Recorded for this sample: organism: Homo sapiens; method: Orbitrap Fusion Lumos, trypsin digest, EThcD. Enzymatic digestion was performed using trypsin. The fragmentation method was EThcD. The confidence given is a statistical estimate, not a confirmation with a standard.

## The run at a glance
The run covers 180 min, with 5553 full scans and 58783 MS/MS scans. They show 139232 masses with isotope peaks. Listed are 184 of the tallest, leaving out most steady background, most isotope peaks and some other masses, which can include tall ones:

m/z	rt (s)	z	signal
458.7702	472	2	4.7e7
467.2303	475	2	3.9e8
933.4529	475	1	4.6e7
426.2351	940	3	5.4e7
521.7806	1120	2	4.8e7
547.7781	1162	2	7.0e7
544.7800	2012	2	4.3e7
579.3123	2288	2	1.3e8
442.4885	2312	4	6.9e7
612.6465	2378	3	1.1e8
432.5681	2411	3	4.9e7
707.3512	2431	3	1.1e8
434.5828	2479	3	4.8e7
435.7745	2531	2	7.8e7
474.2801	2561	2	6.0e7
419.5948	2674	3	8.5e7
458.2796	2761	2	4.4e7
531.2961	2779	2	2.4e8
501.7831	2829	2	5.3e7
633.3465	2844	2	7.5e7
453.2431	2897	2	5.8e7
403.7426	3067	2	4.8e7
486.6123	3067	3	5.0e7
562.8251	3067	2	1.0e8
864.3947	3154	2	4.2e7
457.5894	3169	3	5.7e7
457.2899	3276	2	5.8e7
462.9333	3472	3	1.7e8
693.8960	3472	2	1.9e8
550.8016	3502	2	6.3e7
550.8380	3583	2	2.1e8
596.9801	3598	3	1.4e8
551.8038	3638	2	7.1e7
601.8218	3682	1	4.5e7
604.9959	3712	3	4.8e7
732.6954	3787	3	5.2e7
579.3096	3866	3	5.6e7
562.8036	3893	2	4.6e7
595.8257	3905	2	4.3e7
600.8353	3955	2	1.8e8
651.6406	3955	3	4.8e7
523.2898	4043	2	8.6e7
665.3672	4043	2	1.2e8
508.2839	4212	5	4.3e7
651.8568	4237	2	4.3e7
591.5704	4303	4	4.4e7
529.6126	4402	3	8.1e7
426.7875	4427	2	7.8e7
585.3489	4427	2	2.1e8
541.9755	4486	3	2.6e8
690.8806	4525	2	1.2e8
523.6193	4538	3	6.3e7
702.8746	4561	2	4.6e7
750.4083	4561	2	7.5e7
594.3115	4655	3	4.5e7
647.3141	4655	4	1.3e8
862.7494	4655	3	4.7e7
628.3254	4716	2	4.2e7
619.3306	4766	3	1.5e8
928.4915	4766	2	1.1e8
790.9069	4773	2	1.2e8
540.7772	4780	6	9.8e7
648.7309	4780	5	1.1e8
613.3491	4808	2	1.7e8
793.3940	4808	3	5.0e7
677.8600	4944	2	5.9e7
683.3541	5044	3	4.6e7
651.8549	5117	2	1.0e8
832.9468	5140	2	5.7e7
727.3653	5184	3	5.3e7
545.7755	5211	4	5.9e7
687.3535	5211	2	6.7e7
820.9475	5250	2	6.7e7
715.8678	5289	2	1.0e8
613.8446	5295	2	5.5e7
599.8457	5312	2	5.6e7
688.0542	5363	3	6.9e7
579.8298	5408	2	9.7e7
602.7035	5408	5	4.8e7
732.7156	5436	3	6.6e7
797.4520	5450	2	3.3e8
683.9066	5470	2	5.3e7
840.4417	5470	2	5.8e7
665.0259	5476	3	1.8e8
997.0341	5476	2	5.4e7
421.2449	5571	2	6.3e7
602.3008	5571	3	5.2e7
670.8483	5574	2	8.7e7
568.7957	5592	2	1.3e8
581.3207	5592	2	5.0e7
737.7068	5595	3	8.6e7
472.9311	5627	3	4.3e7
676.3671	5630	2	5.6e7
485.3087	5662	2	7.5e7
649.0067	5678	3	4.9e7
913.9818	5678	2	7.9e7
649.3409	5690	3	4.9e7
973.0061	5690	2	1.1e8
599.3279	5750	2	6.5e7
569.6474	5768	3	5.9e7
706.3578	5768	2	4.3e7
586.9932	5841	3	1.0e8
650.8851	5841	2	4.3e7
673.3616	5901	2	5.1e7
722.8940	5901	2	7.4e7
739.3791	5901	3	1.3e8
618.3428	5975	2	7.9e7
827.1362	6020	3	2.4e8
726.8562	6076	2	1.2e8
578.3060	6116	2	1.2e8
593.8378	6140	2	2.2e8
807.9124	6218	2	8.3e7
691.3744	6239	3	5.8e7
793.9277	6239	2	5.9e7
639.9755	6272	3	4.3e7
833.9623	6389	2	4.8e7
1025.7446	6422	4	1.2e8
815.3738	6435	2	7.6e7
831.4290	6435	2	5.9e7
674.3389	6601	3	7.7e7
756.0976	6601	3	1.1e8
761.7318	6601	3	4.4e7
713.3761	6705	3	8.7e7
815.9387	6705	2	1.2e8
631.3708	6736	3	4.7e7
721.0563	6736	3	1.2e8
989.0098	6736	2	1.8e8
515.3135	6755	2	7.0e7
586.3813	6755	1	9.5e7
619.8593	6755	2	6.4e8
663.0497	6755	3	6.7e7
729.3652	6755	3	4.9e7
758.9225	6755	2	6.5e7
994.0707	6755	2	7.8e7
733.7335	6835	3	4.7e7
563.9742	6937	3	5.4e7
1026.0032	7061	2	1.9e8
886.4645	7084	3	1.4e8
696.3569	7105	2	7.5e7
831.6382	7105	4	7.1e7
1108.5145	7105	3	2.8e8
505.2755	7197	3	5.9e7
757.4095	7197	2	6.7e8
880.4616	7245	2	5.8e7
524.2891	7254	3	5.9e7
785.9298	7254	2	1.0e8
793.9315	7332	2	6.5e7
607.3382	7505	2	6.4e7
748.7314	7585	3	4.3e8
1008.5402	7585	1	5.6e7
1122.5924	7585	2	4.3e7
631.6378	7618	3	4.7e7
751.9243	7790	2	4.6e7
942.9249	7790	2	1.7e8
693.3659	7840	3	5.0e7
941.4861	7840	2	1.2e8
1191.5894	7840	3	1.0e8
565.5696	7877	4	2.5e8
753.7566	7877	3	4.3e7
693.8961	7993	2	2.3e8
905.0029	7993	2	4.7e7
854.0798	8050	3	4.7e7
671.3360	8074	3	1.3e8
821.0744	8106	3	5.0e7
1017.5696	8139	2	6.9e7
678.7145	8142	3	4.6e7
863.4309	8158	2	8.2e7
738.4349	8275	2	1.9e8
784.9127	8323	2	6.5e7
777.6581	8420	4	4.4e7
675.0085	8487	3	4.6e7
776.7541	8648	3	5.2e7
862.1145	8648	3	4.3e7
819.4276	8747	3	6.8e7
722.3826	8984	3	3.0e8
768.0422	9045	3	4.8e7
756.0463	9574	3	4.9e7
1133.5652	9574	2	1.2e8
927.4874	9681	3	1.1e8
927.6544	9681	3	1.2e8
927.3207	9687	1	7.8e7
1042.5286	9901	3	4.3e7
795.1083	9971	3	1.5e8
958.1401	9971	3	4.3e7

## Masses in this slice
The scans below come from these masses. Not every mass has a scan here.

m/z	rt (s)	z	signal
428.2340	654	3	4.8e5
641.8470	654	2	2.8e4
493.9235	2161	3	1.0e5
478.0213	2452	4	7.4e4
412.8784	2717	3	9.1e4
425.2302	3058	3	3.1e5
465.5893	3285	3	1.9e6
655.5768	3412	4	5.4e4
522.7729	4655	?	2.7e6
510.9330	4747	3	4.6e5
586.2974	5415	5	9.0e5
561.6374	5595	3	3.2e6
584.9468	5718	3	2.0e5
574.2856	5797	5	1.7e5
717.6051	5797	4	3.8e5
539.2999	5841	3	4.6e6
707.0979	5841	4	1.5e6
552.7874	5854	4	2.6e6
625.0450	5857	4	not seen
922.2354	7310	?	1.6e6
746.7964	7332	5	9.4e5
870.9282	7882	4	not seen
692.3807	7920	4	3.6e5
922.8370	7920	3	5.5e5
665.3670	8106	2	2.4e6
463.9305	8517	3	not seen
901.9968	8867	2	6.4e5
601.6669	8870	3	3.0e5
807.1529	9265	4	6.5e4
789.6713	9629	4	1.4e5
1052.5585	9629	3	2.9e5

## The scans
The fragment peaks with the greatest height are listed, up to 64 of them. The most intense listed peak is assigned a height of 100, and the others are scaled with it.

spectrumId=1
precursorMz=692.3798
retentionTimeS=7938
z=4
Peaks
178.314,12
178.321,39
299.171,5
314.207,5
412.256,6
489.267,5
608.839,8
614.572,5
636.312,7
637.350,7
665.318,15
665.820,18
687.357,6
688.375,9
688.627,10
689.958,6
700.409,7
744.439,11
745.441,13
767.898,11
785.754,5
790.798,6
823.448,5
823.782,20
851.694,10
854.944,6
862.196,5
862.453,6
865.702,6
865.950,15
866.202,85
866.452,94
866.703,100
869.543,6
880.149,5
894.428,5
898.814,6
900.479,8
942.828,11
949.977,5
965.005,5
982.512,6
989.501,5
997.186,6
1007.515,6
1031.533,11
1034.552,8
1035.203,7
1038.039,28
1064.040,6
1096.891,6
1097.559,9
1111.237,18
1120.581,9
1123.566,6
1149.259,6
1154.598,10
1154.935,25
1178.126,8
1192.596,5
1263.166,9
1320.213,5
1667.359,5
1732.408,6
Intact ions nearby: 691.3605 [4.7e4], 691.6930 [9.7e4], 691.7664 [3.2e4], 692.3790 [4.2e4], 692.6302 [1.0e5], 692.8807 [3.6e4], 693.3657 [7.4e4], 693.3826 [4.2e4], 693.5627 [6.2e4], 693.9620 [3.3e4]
Plausible peptides:
- GAGLLVILDHGNGYLSLYGHNQTLLK (confidence 90%)
Identified fragments: 299.17 = b(4); 412.26 = b(5); 637.35 = y(11)++; 700.41 = z(6); 785.75 = y(21)+++; 823.45 = y(22)+++; 869.54 = c(9); 880.15 = y(24)+++; 949.98 = z(17)++; 1034.55 = c(20)++; 1064.04 = z(19)++; 1120.58 = z(20)++; 1178.13 = y(21)++

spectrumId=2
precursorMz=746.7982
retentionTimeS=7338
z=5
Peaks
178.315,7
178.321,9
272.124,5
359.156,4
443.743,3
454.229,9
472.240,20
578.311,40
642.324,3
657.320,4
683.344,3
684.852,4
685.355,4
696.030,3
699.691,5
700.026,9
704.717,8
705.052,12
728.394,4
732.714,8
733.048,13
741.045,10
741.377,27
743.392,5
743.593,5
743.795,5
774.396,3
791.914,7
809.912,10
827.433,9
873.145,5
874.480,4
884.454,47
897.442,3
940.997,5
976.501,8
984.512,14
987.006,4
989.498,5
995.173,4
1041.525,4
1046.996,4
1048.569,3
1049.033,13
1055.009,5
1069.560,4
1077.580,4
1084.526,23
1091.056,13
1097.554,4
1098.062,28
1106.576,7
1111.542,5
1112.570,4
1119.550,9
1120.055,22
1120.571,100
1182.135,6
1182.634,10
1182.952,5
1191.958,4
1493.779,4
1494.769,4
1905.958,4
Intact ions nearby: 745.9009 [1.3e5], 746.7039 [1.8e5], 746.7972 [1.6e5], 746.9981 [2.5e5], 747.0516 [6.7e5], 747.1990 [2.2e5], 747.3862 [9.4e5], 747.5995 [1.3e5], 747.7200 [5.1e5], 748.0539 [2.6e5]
Plausible peptides:
- APKPDAVFGLHVWAGVPAGQIAYRPGPTLASSDDLR (confidence 60%)
Identified fragments: 684.85 = z(13)++; 685.36 = z(13)++ M+1; 704.72 = b(21)+++; 705.05 = b(21)+++ M+1; 728.39 = b(22)+++; 743.39 = prec-NH3^5; 743.59 = prec-NH3^5 M+1; 743.80 = prec-NH3^5 M+2; 774.40 = y(14)++; 809.91 = y(15)++; 1112.57 = y(22)-NH3++; 1182.14 = c(23)++; 1182.63 = c(23)++ M+1

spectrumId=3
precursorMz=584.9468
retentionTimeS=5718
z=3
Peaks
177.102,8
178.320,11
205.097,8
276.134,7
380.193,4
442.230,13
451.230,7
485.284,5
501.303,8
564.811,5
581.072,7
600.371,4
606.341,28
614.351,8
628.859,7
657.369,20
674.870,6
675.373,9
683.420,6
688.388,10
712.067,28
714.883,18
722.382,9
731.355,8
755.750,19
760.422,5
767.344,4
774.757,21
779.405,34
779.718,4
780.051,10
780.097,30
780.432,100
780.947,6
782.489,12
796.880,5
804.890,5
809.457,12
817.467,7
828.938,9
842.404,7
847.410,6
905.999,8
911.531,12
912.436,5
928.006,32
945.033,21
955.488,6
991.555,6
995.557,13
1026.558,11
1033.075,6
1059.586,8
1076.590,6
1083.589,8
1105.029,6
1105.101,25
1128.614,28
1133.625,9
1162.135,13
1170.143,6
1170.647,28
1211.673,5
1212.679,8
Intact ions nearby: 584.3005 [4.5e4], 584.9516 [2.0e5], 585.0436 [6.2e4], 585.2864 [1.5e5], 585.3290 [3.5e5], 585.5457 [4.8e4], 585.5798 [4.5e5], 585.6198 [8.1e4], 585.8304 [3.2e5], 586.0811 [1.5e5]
Plausible peptides:
- SGFADAIYLDPMTHSK (confidence 90%)
Identified fragments: 177.10 = y(3)-H2O++; 380.19 = c(4); 731.36 = y(13)++; 796.88 = z(14)++; 804.89 = y(14)++; 842.40 = c(8); 912.44 = z(8); 955.49 = c(9)

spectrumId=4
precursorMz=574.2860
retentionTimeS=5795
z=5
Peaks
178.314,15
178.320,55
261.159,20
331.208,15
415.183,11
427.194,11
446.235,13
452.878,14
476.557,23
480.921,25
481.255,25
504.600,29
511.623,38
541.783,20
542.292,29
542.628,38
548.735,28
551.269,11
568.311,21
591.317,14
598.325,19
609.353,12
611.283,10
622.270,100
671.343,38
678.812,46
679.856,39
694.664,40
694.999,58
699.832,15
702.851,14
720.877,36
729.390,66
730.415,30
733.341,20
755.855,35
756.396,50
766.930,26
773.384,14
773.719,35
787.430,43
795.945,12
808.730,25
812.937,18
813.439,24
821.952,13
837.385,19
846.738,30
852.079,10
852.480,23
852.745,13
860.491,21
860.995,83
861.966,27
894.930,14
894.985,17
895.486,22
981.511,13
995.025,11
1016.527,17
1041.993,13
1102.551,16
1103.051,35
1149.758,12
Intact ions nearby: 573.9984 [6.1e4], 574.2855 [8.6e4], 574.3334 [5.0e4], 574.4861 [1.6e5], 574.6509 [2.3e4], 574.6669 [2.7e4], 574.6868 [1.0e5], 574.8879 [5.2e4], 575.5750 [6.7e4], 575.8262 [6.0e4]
Plausible peptides:
- ANKDLLDHGTLYVAIFDAGDGNADHPK (confidence 90%)
- ANKDLLDHGTLYVAIFDAGNGDADHPK (confidence 5%)
More than one sequence is compatible with the scan.
Identified fragments, assuming the first: 261.16 = IF internal; 331.21 = c(3); 415.18 = y(12)+++; 427.19 = y(8)++; 446.24 = c(4); 452.88 = y(13)+++; 476.56 = y(14)+++; 480.92 = b(13)+++; 481.26 = b(13)+++ M+1; 504.60 = b(14)+++; 541.78 = c(10)++; 542.29 = b(5); 548.74 = y(11)++; 551.27 = z(5); 591.32 = b(16)+++; 598.33 = c(11)++; 622.27 = y(12)++; 671.34 = b(12)++; 678.81 = y(13)++; 679.86 = c(12)++; 694.66 = z(20)+++; 695.00 = z(20)+++ M+1; 720.88 = b(13)++; 729.39 = c(13)++; 755.86 = z(15)++; 756.40 = b(14)++; 773.38 = c(22)+++; 773.72 = c(22)+++ M+1; 787.43 = c(7); 812.94 = b(15)++; 813.44 = b(15)++ M+1; 837.39 = z(16)++; 846.74 = z(24)+++; 852.08 = y(24)+++; 894.99 = c(16)++; 895.49 = c(16)++ M+1; 981.51 = c(9); 1016.53 = c(19)++; 1102.55 = c(21)++; 1103.05 = c(21)++ M+1

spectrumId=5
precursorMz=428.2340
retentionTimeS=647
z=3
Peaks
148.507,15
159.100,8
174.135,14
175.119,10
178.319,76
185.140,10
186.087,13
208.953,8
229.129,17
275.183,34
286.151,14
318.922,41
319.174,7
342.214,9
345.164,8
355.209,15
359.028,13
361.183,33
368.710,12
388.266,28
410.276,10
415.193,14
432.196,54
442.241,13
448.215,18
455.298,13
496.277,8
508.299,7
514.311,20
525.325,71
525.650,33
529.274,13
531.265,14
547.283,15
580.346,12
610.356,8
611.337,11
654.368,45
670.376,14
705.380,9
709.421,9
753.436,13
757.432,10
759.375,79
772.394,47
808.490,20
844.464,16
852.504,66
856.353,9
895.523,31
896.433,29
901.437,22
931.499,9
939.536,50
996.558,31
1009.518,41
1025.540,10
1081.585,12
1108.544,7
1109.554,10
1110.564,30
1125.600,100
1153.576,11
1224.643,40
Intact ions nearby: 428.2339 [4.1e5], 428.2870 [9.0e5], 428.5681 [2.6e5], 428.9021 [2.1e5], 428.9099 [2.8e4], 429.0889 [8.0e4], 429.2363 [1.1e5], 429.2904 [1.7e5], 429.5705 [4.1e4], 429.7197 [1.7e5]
Plausible peptides:
- RTLHEVVSGER (confidence 99%)
Identified fragments: 159.10 = z(1); 174.14 = c(1); 175.12 = y(1); 275.18 = c(2); 286.15 = y(2)-H2O; 319.17 = b(5)++; 345.16 = z(3); 361.18 = y(3); 368.71 = b(6)++; 388.27 = c(3); 432.20 = z(4); 448.22 = y(4); 508.30 = b(4); 525.33 = c(4); 529.27 = y(5)-H2O; 531.27 = z(5); 547.28 = y(5); 654.37 = c(5); 753.44 = c(6); 759.38 = z(7); 852.50 = c(7); 896.43 = z(8); 939.54 = c(8); 996.56 = c(9); 1009.52 = z(9); 1025.54 = y(9); 1109.55 = y(10)-NH3; 1110.56 = z(10); 1125.60 = c(10)

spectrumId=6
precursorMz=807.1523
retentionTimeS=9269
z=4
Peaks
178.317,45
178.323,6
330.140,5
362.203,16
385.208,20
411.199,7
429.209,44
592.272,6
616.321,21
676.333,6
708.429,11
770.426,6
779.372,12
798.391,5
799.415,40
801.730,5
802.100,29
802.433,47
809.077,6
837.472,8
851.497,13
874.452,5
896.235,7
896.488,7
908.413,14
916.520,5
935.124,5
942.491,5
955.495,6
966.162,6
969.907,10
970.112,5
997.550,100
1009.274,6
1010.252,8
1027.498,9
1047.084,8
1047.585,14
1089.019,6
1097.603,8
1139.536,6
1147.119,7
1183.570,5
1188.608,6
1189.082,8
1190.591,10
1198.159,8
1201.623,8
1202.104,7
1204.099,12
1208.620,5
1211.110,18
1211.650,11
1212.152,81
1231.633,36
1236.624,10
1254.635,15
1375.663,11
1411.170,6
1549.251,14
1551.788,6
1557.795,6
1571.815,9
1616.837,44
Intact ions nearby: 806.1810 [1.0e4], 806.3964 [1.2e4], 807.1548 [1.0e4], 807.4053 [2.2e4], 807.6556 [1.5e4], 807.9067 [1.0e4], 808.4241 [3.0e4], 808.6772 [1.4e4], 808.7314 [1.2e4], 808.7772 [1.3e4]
Plausible peptides:
- LFQEDPKTEAIVM[+15.9949]IGEIGGSAEEEAAAYIK (confidence 60%)
Identified fragments: 874.45 = c(7)-H; 1254.64 = b(11)-H2O; 1411.17 = z(27)++

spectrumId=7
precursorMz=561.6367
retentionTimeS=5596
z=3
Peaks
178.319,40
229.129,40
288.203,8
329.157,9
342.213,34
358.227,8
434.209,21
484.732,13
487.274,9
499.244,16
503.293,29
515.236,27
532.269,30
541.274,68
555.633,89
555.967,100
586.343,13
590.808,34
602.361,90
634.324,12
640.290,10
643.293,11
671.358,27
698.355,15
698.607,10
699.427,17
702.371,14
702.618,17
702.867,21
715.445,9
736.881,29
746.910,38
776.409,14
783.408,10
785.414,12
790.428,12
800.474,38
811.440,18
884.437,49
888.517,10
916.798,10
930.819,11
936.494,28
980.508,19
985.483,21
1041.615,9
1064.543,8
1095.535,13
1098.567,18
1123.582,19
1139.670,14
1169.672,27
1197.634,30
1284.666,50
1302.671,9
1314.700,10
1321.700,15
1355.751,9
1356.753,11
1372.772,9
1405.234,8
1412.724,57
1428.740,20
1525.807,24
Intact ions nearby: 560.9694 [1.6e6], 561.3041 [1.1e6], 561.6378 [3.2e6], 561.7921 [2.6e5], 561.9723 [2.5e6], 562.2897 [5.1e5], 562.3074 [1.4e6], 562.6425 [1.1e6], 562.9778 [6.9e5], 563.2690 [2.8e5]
Plausible peptides:
- SSHWQLQTIVSQLR (confidence 99%)
Identified fragments: 288.20 = y(2); 329.16 = c(3); 358.23 = y(6)++; 434.21 = b(7)++; 484.73 = b(8)++; 487.27 = z(4); 503.29 = y(4); 515.24 = c(4); 532.27 = b(9)-H2O++; 541.27 = b(9)++; 555.63 = prec-H2O+++; 555.97 = prec-H2O+++ M+1; 586.34 = z(5); 590.81 = b(10)++; 602.36 = y(5); 634.32 = b(11)++; 643.29 = c(5); 698.36 = b(12)++; 699.43 = z(6); 715.45 = y(6); 746.91 = z(12)++; 790.43 = z(13)++; 800.47 = z(7); 884.44 = c(7); 985.48 = c(8); 1041.62 = z(9); 1098.57 = c(9); 1169.67 = z(10); 1197.63 = c(10); 1284.67 = c(11); 1355.75 = z(11); 1356.75 = z(11)+H; 1412.72 = c(12); 1525.81 = c(13)

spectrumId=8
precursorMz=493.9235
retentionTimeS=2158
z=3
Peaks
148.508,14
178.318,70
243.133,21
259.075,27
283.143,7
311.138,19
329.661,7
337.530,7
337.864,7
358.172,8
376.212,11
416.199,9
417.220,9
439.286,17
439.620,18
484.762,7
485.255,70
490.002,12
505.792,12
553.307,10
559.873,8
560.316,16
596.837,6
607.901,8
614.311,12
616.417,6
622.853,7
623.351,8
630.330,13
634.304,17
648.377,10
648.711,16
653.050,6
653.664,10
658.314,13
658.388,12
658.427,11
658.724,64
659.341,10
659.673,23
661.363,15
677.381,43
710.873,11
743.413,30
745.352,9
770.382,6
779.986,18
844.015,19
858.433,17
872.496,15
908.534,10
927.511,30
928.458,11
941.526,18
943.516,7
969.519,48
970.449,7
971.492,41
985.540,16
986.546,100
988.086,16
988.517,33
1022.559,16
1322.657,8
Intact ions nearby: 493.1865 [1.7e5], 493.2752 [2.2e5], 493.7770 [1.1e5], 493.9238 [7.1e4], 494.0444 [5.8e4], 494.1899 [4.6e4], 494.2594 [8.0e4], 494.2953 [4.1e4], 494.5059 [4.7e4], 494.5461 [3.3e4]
Plausible peptides: unknown

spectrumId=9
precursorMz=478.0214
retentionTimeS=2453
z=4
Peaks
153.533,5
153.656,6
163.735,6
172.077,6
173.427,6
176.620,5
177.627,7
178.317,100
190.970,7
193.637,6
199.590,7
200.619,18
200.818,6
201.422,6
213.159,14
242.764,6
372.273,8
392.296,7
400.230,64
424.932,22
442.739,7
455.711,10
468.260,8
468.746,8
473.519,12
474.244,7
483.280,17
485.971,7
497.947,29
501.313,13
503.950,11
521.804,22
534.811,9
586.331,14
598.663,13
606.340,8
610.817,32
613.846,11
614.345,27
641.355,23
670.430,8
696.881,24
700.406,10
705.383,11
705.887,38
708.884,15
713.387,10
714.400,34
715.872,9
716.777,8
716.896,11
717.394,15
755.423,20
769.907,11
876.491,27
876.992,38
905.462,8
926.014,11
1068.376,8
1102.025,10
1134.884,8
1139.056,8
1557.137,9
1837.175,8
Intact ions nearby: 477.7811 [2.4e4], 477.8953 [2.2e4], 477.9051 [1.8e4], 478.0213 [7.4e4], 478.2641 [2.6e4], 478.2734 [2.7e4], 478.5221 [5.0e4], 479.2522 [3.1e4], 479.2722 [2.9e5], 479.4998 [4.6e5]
Plausible peptides:
- VRVEQAVDKQGISVPQR (confidence 50%)
- VRVEQAVDKQGLSVPQR (confidence 50%)
These differ only by I and L, which have the same mass.
Identified fragments, assuming the first: 200.62 = y(3)++; 372.27 = c(3); 400.23 = y(3); 473.52 = prec-H2O++++; 483.28 = z(4); 501.31 = c(4); 503.95 = b(14)+++; 521.80 = c(9)++; 586.33 = y(5); 598.66 = z(16)+++; 613.85 = y(11)++; 614.35 = c(11)++; 641.36 = z(12)++; 696.88 = b(13)-H2O++; 700.41 = c(6); 705.38 = z(13)++; 705.89 = b(13)++; 713.39 = y(13)++; 714.40 = c(13)++; 755.42 = b(14)++; 769.91 = z(14)++; 876.49 = c(16)++; 876.99 = c(16)++ M+1

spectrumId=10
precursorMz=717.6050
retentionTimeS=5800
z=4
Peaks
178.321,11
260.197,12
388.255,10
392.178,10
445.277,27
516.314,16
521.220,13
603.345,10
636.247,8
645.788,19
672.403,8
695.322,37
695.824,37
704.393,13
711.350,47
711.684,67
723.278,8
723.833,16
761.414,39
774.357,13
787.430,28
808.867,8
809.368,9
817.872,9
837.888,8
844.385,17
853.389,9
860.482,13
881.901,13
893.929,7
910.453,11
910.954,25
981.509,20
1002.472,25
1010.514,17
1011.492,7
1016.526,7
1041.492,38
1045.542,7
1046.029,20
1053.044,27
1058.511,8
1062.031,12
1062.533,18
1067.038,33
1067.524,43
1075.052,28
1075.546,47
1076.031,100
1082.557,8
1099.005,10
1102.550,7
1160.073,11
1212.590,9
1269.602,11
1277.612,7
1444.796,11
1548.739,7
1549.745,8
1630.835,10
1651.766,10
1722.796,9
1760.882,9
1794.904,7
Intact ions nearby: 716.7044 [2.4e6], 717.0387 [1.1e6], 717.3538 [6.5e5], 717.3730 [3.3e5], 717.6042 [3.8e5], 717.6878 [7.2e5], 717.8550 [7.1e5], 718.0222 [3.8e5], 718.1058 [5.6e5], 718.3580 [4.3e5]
Same neutral mass as scan 4, in a different charge state and at about the same time. Shared peaks include scan 4's c(7), c(9), c(19)++ and c(21)++.
Plausible peptides:
- ANKDLLDHGTLYVAIFDAGDGNADHPK (confidence 90%)
Identified fragments: 672.40 = c(6); 787.43 = c(7); 893.93 = z(17)++; 981.51 = c(9); 1016.53 = c(19)++; 1041.49 = z(20)++; 1082.56 = c(10); 1099.01 = z(21)++; 1102.55 = c(21)++; 1269.60 = z(24)++; 1277.61 = y(24)++
Probably mixed in: SGETEDSTIADLAVGTSAGQIK [z=3] - 260.20 = y(2); 388.26 = y(3); 445.28 = y(4); 516.31 = y(5); 603.35 = y(6); 704.39 = y(7); 761.41 = y(8); 860.48 = y(9); 1444.80 = y(15)

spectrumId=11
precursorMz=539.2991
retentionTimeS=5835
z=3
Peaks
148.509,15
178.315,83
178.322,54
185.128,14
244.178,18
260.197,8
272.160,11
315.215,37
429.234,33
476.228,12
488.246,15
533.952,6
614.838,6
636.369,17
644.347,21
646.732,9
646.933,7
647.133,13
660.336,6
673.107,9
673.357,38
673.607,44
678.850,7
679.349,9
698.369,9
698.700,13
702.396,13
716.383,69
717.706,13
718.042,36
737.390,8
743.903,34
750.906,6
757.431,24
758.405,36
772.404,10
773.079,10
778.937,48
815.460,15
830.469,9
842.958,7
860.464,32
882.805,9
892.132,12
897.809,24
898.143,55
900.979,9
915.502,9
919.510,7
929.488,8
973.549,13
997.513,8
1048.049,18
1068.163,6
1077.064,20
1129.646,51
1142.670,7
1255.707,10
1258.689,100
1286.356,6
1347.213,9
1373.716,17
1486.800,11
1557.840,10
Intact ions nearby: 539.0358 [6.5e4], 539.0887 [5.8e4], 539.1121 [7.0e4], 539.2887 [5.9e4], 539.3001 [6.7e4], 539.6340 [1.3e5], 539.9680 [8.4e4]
Plausible peptides:
- AIC[+57.0215]NLITGLREDLK (confidence 99%)
Identified fragments: 185.13 = b(2); 244.18 = z(2); 260.20 = y(2); 272.16 = ITG internal; 476.23 = c(4); 488.25 = z(4); 636.37 = y(11)++; 644.35 = z(5); 678.85 = b(12)++; 679.35 = b(12)++ M+1; 702.40 = c(6); 716.38 = y(12)++; 743.90 = c(13)++; 757.43 = z(6); 815.46 = z(7)+H; 830.47 = y(7); 860.46 = c(8); 915.50 = z(8); 973.55 = c(9); 1129.65 = c(10); 1142.67 = z(10)+H; 1255.71 = z(11); 1258.69 = c(11); 1373.72 = c(12); 1486.80 = c(13)

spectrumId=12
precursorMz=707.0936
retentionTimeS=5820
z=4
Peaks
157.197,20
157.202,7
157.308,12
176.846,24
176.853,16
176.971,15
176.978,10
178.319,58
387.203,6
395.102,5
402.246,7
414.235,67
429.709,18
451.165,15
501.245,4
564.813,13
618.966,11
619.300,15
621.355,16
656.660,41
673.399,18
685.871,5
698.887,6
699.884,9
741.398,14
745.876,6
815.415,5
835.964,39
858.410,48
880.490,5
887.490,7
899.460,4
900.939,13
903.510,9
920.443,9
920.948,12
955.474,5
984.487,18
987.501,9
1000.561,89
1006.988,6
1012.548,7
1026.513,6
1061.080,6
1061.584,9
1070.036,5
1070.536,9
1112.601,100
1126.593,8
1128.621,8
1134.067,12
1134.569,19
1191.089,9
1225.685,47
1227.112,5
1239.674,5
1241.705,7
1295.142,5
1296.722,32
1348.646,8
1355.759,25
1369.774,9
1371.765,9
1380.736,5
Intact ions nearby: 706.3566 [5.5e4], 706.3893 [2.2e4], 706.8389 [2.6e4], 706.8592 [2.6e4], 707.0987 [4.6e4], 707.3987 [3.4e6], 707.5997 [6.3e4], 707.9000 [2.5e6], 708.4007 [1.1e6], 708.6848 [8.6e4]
Plausible peptides:
- YGHVNVAGTAKPYDYFAIPGQNEWK (confidence 90%)
Identified fragments: 429.71 = y(7)++; 618.97 = b(17)+++; 619.30 = y(15)+++; 656.66 = b(18)+++; 745.88 = c(14)++; 815.42 = c(8); 858.41 = y(7); 900.94 = c(16)++; 920.44 = z(15)++; 920.95 = z(15)++ M+1; 955.47 = z(8); 984.49 = b(18)++; 987.50 = c(10); 1026.51 = z(9); 1070.04 = c(20)++; 1070.54 = c(20)++ M+1; 1134.07 = c(21)++; 1134.57 = c(21)++ M+1; 1191.09 = c(22)++; 1295.14 = z(23)++; 1348.65 = c(24)++

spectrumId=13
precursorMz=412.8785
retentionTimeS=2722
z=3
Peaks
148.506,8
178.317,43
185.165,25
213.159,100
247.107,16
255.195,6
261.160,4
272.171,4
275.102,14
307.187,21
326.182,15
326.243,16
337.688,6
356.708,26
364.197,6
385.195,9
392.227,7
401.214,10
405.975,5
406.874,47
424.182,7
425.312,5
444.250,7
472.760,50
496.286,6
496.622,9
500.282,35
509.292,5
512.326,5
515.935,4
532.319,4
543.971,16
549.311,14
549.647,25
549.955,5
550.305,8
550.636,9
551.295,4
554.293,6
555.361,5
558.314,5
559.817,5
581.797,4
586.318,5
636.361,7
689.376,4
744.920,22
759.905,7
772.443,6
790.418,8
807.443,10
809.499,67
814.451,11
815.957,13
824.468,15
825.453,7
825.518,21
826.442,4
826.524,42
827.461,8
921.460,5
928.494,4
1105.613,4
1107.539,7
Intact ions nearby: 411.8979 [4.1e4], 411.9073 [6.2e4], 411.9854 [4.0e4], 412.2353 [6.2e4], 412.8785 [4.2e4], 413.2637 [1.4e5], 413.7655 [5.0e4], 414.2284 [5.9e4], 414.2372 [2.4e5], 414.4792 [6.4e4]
Plausible peptides:
- EYGGRPLMWK (confidence 99%)
Identified fragments: 275.10 = b(2)-H2O; 337.69 = y(5)++; 406.87 = prec-H2O+++; 424.18 = c(4); 444.25 = y(7)++; 472.76 = y(8)++; 554.29 = y(9)++; 790.42 = c(7); 814.45 = z(6); 921.46 = c(8); 928.49 = z(8); 1107.54 = c(9)

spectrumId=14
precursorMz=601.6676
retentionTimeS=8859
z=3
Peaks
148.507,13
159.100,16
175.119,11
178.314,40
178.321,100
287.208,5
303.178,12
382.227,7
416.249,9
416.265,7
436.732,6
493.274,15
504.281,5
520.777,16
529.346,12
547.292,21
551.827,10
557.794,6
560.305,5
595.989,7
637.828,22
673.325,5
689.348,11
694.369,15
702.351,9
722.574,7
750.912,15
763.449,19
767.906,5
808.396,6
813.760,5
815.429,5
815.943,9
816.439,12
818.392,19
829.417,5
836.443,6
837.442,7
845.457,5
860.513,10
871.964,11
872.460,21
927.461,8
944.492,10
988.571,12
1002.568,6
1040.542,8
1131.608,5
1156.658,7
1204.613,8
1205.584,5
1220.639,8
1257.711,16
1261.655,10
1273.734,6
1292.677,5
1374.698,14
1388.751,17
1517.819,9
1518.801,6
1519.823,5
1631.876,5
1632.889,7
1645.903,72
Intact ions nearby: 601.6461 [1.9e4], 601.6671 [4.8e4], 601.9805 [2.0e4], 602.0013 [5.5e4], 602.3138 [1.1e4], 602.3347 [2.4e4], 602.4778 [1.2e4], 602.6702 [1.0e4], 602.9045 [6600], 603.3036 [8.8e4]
Plausible peptides:
- VGLEMTAPQIYALLQR (confidence 99%)
Identified fragments: 159.10 = z(1); 175.12 = y(1); 287.21 = c(3); 303.18 = y(2); 382.23 = y(6)++; 416.25 = c(4); 416.27 = y(3); 529.35 = y(4); 547.29 = c(5); 595.99 = prec-NH3+++; 694.37 = y(12)-NH3++; 702.35 = b(7); 763.45 = y(6); 815.43 = y(14)-NH3++; 815.94 = z(14)++; 816.44 = c(8); 860.51 = z(7); 927.46 = b(9); 944.49 = c(9); 988.57 = z(8); 1040.54 = b(10); 1156.66 = z(10); 1220.64 = c(11); 1257.71 = z(11); 1273.73 = y(11); 1388.75 = z(12); 1518.80 = z(13)+H; 1631.88 = z(14)+H; 1632.89 = z(14)+H M+1; 1645.90 = c(15)

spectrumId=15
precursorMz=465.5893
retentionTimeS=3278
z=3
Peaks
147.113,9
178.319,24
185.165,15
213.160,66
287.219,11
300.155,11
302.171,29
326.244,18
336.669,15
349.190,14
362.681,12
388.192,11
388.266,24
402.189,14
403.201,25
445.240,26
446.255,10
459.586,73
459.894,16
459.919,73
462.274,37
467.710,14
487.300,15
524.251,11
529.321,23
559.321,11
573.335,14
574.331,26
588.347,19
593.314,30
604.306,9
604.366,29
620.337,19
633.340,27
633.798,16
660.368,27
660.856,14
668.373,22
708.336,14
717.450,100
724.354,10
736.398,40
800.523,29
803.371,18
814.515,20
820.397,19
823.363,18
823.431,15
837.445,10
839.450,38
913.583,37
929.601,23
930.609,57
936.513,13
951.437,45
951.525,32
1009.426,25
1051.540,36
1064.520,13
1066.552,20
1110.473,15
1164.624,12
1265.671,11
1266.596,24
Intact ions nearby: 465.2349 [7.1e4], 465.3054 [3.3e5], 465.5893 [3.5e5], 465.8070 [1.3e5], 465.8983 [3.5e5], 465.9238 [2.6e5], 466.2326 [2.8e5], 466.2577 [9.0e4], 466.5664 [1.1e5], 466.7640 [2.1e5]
Plausible peptides:
- QALDKYTVDLTK (confidence 99%)
Identified fragments: 147.11 = y(1); 300.16 = ALD internal; 445.24 = c(4); 459.59 = prec-H2O+++; 459.92 = prec-H2O+++ M+1; 559.32 = z(5); 573.34 = c(5); 633.34 = c(11)++; 660.37 = z(6); 736.40 = c(6); 823.43 = z(7); 837.45 = c(7); 839.45 = y(7); 936.51 = c(8); 951.53 = z(8); 1051.54 = c(9); 1066.55 = z(9); 1164.62 = c(10); 1265.67 = c(11)
Probably mixed in: LRTEGDMMLAMK [z=3] - 349.19 = y(3); 462.27 = y(4); 593.31 = y(5); 724.35 = y(6); 803.37 = b(7)

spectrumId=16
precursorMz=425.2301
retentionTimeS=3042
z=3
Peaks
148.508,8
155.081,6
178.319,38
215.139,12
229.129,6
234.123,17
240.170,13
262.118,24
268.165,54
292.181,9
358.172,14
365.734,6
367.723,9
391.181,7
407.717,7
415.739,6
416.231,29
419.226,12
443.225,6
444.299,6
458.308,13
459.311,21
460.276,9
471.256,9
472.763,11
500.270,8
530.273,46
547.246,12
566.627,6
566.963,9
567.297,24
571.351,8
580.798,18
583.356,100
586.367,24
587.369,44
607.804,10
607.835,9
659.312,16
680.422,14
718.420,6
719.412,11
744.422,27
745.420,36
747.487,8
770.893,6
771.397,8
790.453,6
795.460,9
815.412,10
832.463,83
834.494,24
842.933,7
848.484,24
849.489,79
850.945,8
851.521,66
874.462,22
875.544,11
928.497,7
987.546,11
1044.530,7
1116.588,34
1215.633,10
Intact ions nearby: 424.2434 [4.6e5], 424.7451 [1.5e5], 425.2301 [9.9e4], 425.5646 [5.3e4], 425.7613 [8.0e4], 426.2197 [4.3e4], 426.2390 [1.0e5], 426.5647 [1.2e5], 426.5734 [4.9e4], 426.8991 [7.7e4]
Plausible peptides:
- LTDLREELER (confidence 99%)
Identified fragments: 215.14 = b(2); 419.23 = prec-H2O+++; 460.28 = c(4); 472.76 = y(7)++; 530.27 = z(4); 580.80 = y(9)++; 659.31 = z(5); 745.42 = c(6); 815.41 = z(6); 874.46 = c(7); 928.50 = z(7); 987.55 = c(8); 1044.53 = z(8)+H; 1116.59 = c(9)

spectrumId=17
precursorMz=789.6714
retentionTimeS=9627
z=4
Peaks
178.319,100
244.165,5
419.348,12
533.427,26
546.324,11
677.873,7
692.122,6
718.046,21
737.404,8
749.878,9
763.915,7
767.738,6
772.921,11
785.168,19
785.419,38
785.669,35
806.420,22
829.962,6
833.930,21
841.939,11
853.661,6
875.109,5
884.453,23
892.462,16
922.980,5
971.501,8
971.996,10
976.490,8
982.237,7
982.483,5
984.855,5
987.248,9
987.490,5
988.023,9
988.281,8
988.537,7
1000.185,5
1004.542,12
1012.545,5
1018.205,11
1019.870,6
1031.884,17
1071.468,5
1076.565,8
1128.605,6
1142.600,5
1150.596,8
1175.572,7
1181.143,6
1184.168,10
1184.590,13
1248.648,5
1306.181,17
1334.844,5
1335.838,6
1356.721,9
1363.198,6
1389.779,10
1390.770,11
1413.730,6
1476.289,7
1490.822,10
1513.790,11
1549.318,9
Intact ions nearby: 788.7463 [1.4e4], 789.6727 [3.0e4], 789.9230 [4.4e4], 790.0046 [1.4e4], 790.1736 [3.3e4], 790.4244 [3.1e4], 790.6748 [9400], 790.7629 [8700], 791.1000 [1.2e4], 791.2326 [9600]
Plausible peptides:
- STLINNTLFPLSATALNGATTLEAAAHDSIK (confidence 90%)
Identified fragments: 546.32 = c(5); 718.05 = y(22)+++; 749.88 = y(15)++; 785.17 = prec-H2O++++; 785.42 = prec-NH3++++; 785.67 = prec-NH3++++ M+1; 806.42 = y(16)++; 833.93 = z(17)++; 841.94 = y(17)++; 884.45 = z(18)++; 892.46 = y(18)++; 971.50 = y(20)++; 972.00 = y(20)++ M+1; 1004.54 = b(9); 1018.21 = z(30)+++; 1076.57 = y(22)++; 1248.65 = y(25)-NH3++; 1306.18 = z(26)++; 1363.20 = z(27)++; 1389.78 = c(13); 1413.73 = c(28)++; 1476.29 = z(29)++; 1490.82 = c(14); 1513.79 = c(30)++

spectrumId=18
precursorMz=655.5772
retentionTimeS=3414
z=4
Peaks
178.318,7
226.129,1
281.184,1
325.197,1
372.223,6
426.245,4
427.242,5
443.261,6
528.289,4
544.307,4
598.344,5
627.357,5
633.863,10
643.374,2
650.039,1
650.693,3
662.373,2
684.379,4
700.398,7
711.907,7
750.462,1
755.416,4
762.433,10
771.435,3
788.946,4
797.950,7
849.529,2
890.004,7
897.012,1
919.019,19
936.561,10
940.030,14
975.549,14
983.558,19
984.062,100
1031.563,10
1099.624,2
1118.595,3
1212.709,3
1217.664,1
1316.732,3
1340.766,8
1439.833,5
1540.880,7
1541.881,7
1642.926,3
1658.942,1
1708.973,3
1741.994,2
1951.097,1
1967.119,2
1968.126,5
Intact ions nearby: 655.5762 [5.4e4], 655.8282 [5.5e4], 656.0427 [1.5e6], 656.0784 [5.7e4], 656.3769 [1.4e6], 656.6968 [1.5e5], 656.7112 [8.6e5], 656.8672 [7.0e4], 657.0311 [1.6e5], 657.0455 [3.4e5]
Plausible peptides: no peptide assigned
A peptide near this m/z would explain some peaks: AHVTKPVVSYIAGVTAPAGK [z=3] - 372.22 = y(4); 443.26 = y(5); 544.31 = y(6); 643.37 = y(7); 700.40 = y(8); 771.44 = y(9); 1658.94 = y(17)

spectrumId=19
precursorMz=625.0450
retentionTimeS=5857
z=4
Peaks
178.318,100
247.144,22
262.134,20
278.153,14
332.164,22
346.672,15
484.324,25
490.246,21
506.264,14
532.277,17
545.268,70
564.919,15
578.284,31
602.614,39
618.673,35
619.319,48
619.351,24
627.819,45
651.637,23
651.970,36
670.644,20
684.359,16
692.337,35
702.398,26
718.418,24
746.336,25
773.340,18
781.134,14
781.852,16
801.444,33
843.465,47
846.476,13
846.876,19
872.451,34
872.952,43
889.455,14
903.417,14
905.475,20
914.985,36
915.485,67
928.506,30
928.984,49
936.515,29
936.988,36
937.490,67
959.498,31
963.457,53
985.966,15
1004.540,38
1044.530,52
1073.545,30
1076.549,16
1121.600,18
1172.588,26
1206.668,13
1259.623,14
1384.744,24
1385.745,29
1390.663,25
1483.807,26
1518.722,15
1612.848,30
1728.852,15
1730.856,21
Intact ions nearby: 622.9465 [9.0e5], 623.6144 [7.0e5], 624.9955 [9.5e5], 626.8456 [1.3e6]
Plausible peptides:
- GSRPFHDASFAEGDAFLFGPESR (confidence 90%)
Identified fragments: 346.67 = y(6)++; 545.27 = y(5); 564.92 = b(16)+++; 602.61 = b(17)+++; 651.64 = b(18)+++; 651.97 = b(18)+++ M+1; 670.64 = b(19)+++; 692.34 = y(6); 746.34 = c(14)++; 773.34 = b(15)++; 781.85 = c(15)++; 846.88 = b(16)++; 903.42 = b(17)++
Probably mixed in: KLPQMWNEQVIVEMK [z=3] - 278.15 = y(2); 506.26 = y(4); 619.35 = y(5); 718.42 = y(6); 846.48 = y(7)

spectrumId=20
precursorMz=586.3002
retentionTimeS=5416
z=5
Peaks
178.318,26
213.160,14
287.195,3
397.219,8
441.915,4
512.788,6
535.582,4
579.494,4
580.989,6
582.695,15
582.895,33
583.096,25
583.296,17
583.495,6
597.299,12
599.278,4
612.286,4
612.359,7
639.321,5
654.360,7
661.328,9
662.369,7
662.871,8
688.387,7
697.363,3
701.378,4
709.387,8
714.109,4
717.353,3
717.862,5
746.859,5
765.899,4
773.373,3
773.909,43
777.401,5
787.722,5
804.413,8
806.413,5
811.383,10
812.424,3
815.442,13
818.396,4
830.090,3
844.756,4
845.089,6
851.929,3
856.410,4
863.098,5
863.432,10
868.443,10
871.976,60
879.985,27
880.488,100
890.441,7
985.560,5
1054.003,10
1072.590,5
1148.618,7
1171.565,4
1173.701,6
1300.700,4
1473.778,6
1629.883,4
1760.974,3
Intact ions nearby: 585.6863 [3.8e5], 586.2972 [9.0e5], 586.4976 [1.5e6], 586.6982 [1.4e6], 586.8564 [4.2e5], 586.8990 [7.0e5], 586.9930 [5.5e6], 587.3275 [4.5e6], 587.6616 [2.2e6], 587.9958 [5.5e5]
Plausible peptides:
- ELHDSSGLSIHAGNGEWIWRPLNNPK (confidence 90%)
Identified fragments: 397.22 = c(3); 441.92 = y(10)+++; 512.79 = y(8)++; 535.58 = b(16)+++; 582.70 = prec-H2O^5; 582.90 = prec-NH3^5; 583.10 = prec-NH3^5 M+1; 583.30 = prec-NH3^5 M+2; 583.50 = prec-NH3^5 M+3; 597.30 = c(11)++; 599.28 = c(5); 654.36 = z(10)++; 661.33 = c(13)++; 662.37 = y(10)++; 662.87 = y(10)++ M+1; 746.86 = c(15)++; 777.40 = z(21)+++; 804.41 = z(13)++; 806.41 = z(22)+++; 811.38 = c(16)++; 812.42 = y(13)++; 844.76 = z(23)+++; 845.09 = z(23)+++ M+1; 856.41 = c(8); 863.10 = c(23)+++; 863.43 = c(23)+++ M+1; 868.44 = z(15)++; 890.44 = z(24)+++; 1054.00 = c(19)++

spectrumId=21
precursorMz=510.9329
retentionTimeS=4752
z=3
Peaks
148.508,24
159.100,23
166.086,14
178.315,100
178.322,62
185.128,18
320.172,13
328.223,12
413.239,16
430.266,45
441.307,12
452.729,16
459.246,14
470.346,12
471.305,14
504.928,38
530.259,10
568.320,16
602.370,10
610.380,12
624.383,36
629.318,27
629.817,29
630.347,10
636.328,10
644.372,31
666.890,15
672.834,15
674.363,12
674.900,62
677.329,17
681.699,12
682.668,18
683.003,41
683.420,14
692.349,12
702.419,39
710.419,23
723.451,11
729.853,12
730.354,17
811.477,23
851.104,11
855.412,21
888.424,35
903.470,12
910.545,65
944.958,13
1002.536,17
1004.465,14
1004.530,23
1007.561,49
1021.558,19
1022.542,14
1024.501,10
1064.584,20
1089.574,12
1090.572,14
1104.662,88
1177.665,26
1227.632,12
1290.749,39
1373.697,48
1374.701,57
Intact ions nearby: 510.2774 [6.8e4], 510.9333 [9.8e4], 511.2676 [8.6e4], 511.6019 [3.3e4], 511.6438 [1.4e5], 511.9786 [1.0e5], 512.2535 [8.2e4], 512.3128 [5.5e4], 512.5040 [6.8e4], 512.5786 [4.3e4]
Plausible peptides:
- LGSQLQQMVSHFR (confidence 95%)
Identified fragments: 159.10 = z(1); 452.73 = y(7)++; 459.25 = y(3); 504.93 = prec-H2O+++; 530.26 = z(4); 644.37 = c(6); 672.83 = z(11)++; 888.42 = z(7); 903.47 = c(8); 1002.54 = c(9); 1089.57 = c(10); 1090.57 = c(10) M+1; 1373.70 = c(12); 1374.70 = c(12) M+1

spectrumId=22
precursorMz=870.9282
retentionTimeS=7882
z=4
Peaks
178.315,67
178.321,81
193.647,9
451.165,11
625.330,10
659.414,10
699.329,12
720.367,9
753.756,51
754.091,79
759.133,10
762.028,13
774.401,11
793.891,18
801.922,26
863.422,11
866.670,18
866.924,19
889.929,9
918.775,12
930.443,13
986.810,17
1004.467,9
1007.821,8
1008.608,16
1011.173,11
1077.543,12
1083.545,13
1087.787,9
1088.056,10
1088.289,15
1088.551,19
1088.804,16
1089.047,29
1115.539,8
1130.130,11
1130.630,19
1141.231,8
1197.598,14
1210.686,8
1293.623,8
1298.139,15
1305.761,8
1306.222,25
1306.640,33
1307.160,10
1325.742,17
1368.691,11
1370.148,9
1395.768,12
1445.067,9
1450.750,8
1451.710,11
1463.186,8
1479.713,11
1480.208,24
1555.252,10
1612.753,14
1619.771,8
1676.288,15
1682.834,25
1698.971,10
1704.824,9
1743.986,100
Plausible peptides: none found

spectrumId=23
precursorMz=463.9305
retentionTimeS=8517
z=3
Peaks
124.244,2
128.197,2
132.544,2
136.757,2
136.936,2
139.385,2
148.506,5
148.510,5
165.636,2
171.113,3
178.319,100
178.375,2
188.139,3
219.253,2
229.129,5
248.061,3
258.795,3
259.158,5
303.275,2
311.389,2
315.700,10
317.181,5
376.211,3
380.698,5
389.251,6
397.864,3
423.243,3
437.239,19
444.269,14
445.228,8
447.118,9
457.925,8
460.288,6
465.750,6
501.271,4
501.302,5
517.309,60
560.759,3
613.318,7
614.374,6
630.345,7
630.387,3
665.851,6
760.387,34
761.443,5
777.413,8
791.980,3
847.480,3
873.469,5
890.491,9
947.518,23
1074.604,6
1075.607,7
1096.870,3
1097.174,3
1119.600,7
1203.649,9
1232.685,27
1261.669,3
Plausible peptides:
- LGELAEFLGATLR (confidence 99%)
Identified fragments: 171.11 = b(2); 188.14 = c(2); 259.16 = y(5)++; 315.70 = y(6)++; 317.18 = c(3); 389.25 = y(3); 444.27 = z(4); 457.93 = prec-H2O+++; 460.29 = y(4); 501.30 = c(5); 517.31 = y(5); 613.32 = b(6); 614.37 = z(6); 630.35 = c(6); 630.39 = y(6); 760.39 = b(7); 761.44 = z(7); 777.41 = c(7); 873.47 = b(8); 890.49 = c(8); 947.52 = c(9); 1074.60 = z(10); 1075.61 = z(10)+H; 1119.60 = c(11); 1203.65 = z(11); 1232.69 = c(12); 1261.67 = z(12)+H

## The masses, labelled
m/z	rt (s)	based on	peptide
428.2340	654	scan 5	RTLHEVVSGER
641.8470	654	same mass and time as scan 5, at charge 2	RTLHEVVSGER
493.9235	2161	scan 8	unknown
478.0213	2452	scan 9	VRVEQAVDKQGISVPQR (I or L uncertain)
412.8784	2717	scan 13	EYGGRPLMWK
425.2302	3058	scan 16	LTDLREELER
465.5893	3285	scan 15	QALDKYTVDLTK
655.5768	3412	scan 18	unknown
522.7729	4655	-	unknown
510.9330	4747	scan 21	LGSQLQQMVSHFR
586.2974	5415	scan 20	ELHDSSGLSIHAGNGEWIWRPLNNPK
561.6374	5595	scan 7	SSHWQLQTIVSQLR
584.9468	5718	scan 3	SGFADAIYLDPMTHSK
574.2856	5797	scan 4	ANKDLLDHGTLYVAIFDAGDGNADHPK
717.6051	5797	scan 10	ANKDLLDHGTLYVAIFDAGDGNADHPK
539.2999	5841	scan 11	AIC[+57.0215]NLITGLREDLK
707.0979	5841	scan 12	YGHVNVAGTAKPYDYFAIPGQNEWK
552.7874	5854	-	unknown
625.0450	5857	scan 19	GSRPFHDASFAEGDAFLFGPESR
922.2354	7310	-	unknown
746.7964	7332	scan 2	APKPDAVFGLHVWAGVPAGQIAYRPGPTLASSDDLR (uncertain)
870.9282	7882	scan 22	unknown
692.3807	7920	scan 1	GAGLLVILDHGNGYLSLYGHNQTLLK
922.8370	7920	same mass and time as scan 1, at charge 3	GAGLLVILDHGNGYLSLYGHNQTLLK
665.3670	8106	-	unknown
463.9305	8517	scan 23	LGELAEFLGATLR
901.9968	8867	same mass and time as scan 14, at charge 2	VGLEMTAPQIYALLQR
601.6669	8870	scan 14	VGLEMTAPQIYALLQR
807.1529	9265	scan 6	LFQEDPKTEAIVM[+15.9949]IGEIGGSAEEEAAAYIK (uncertain)
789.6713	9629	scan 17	STLINNTLFPLSATALNGATTLEAAAHDSIK
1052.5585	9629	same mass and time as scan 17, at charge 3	STLINNTLFPLSATALNGATTLEAAAHDSIK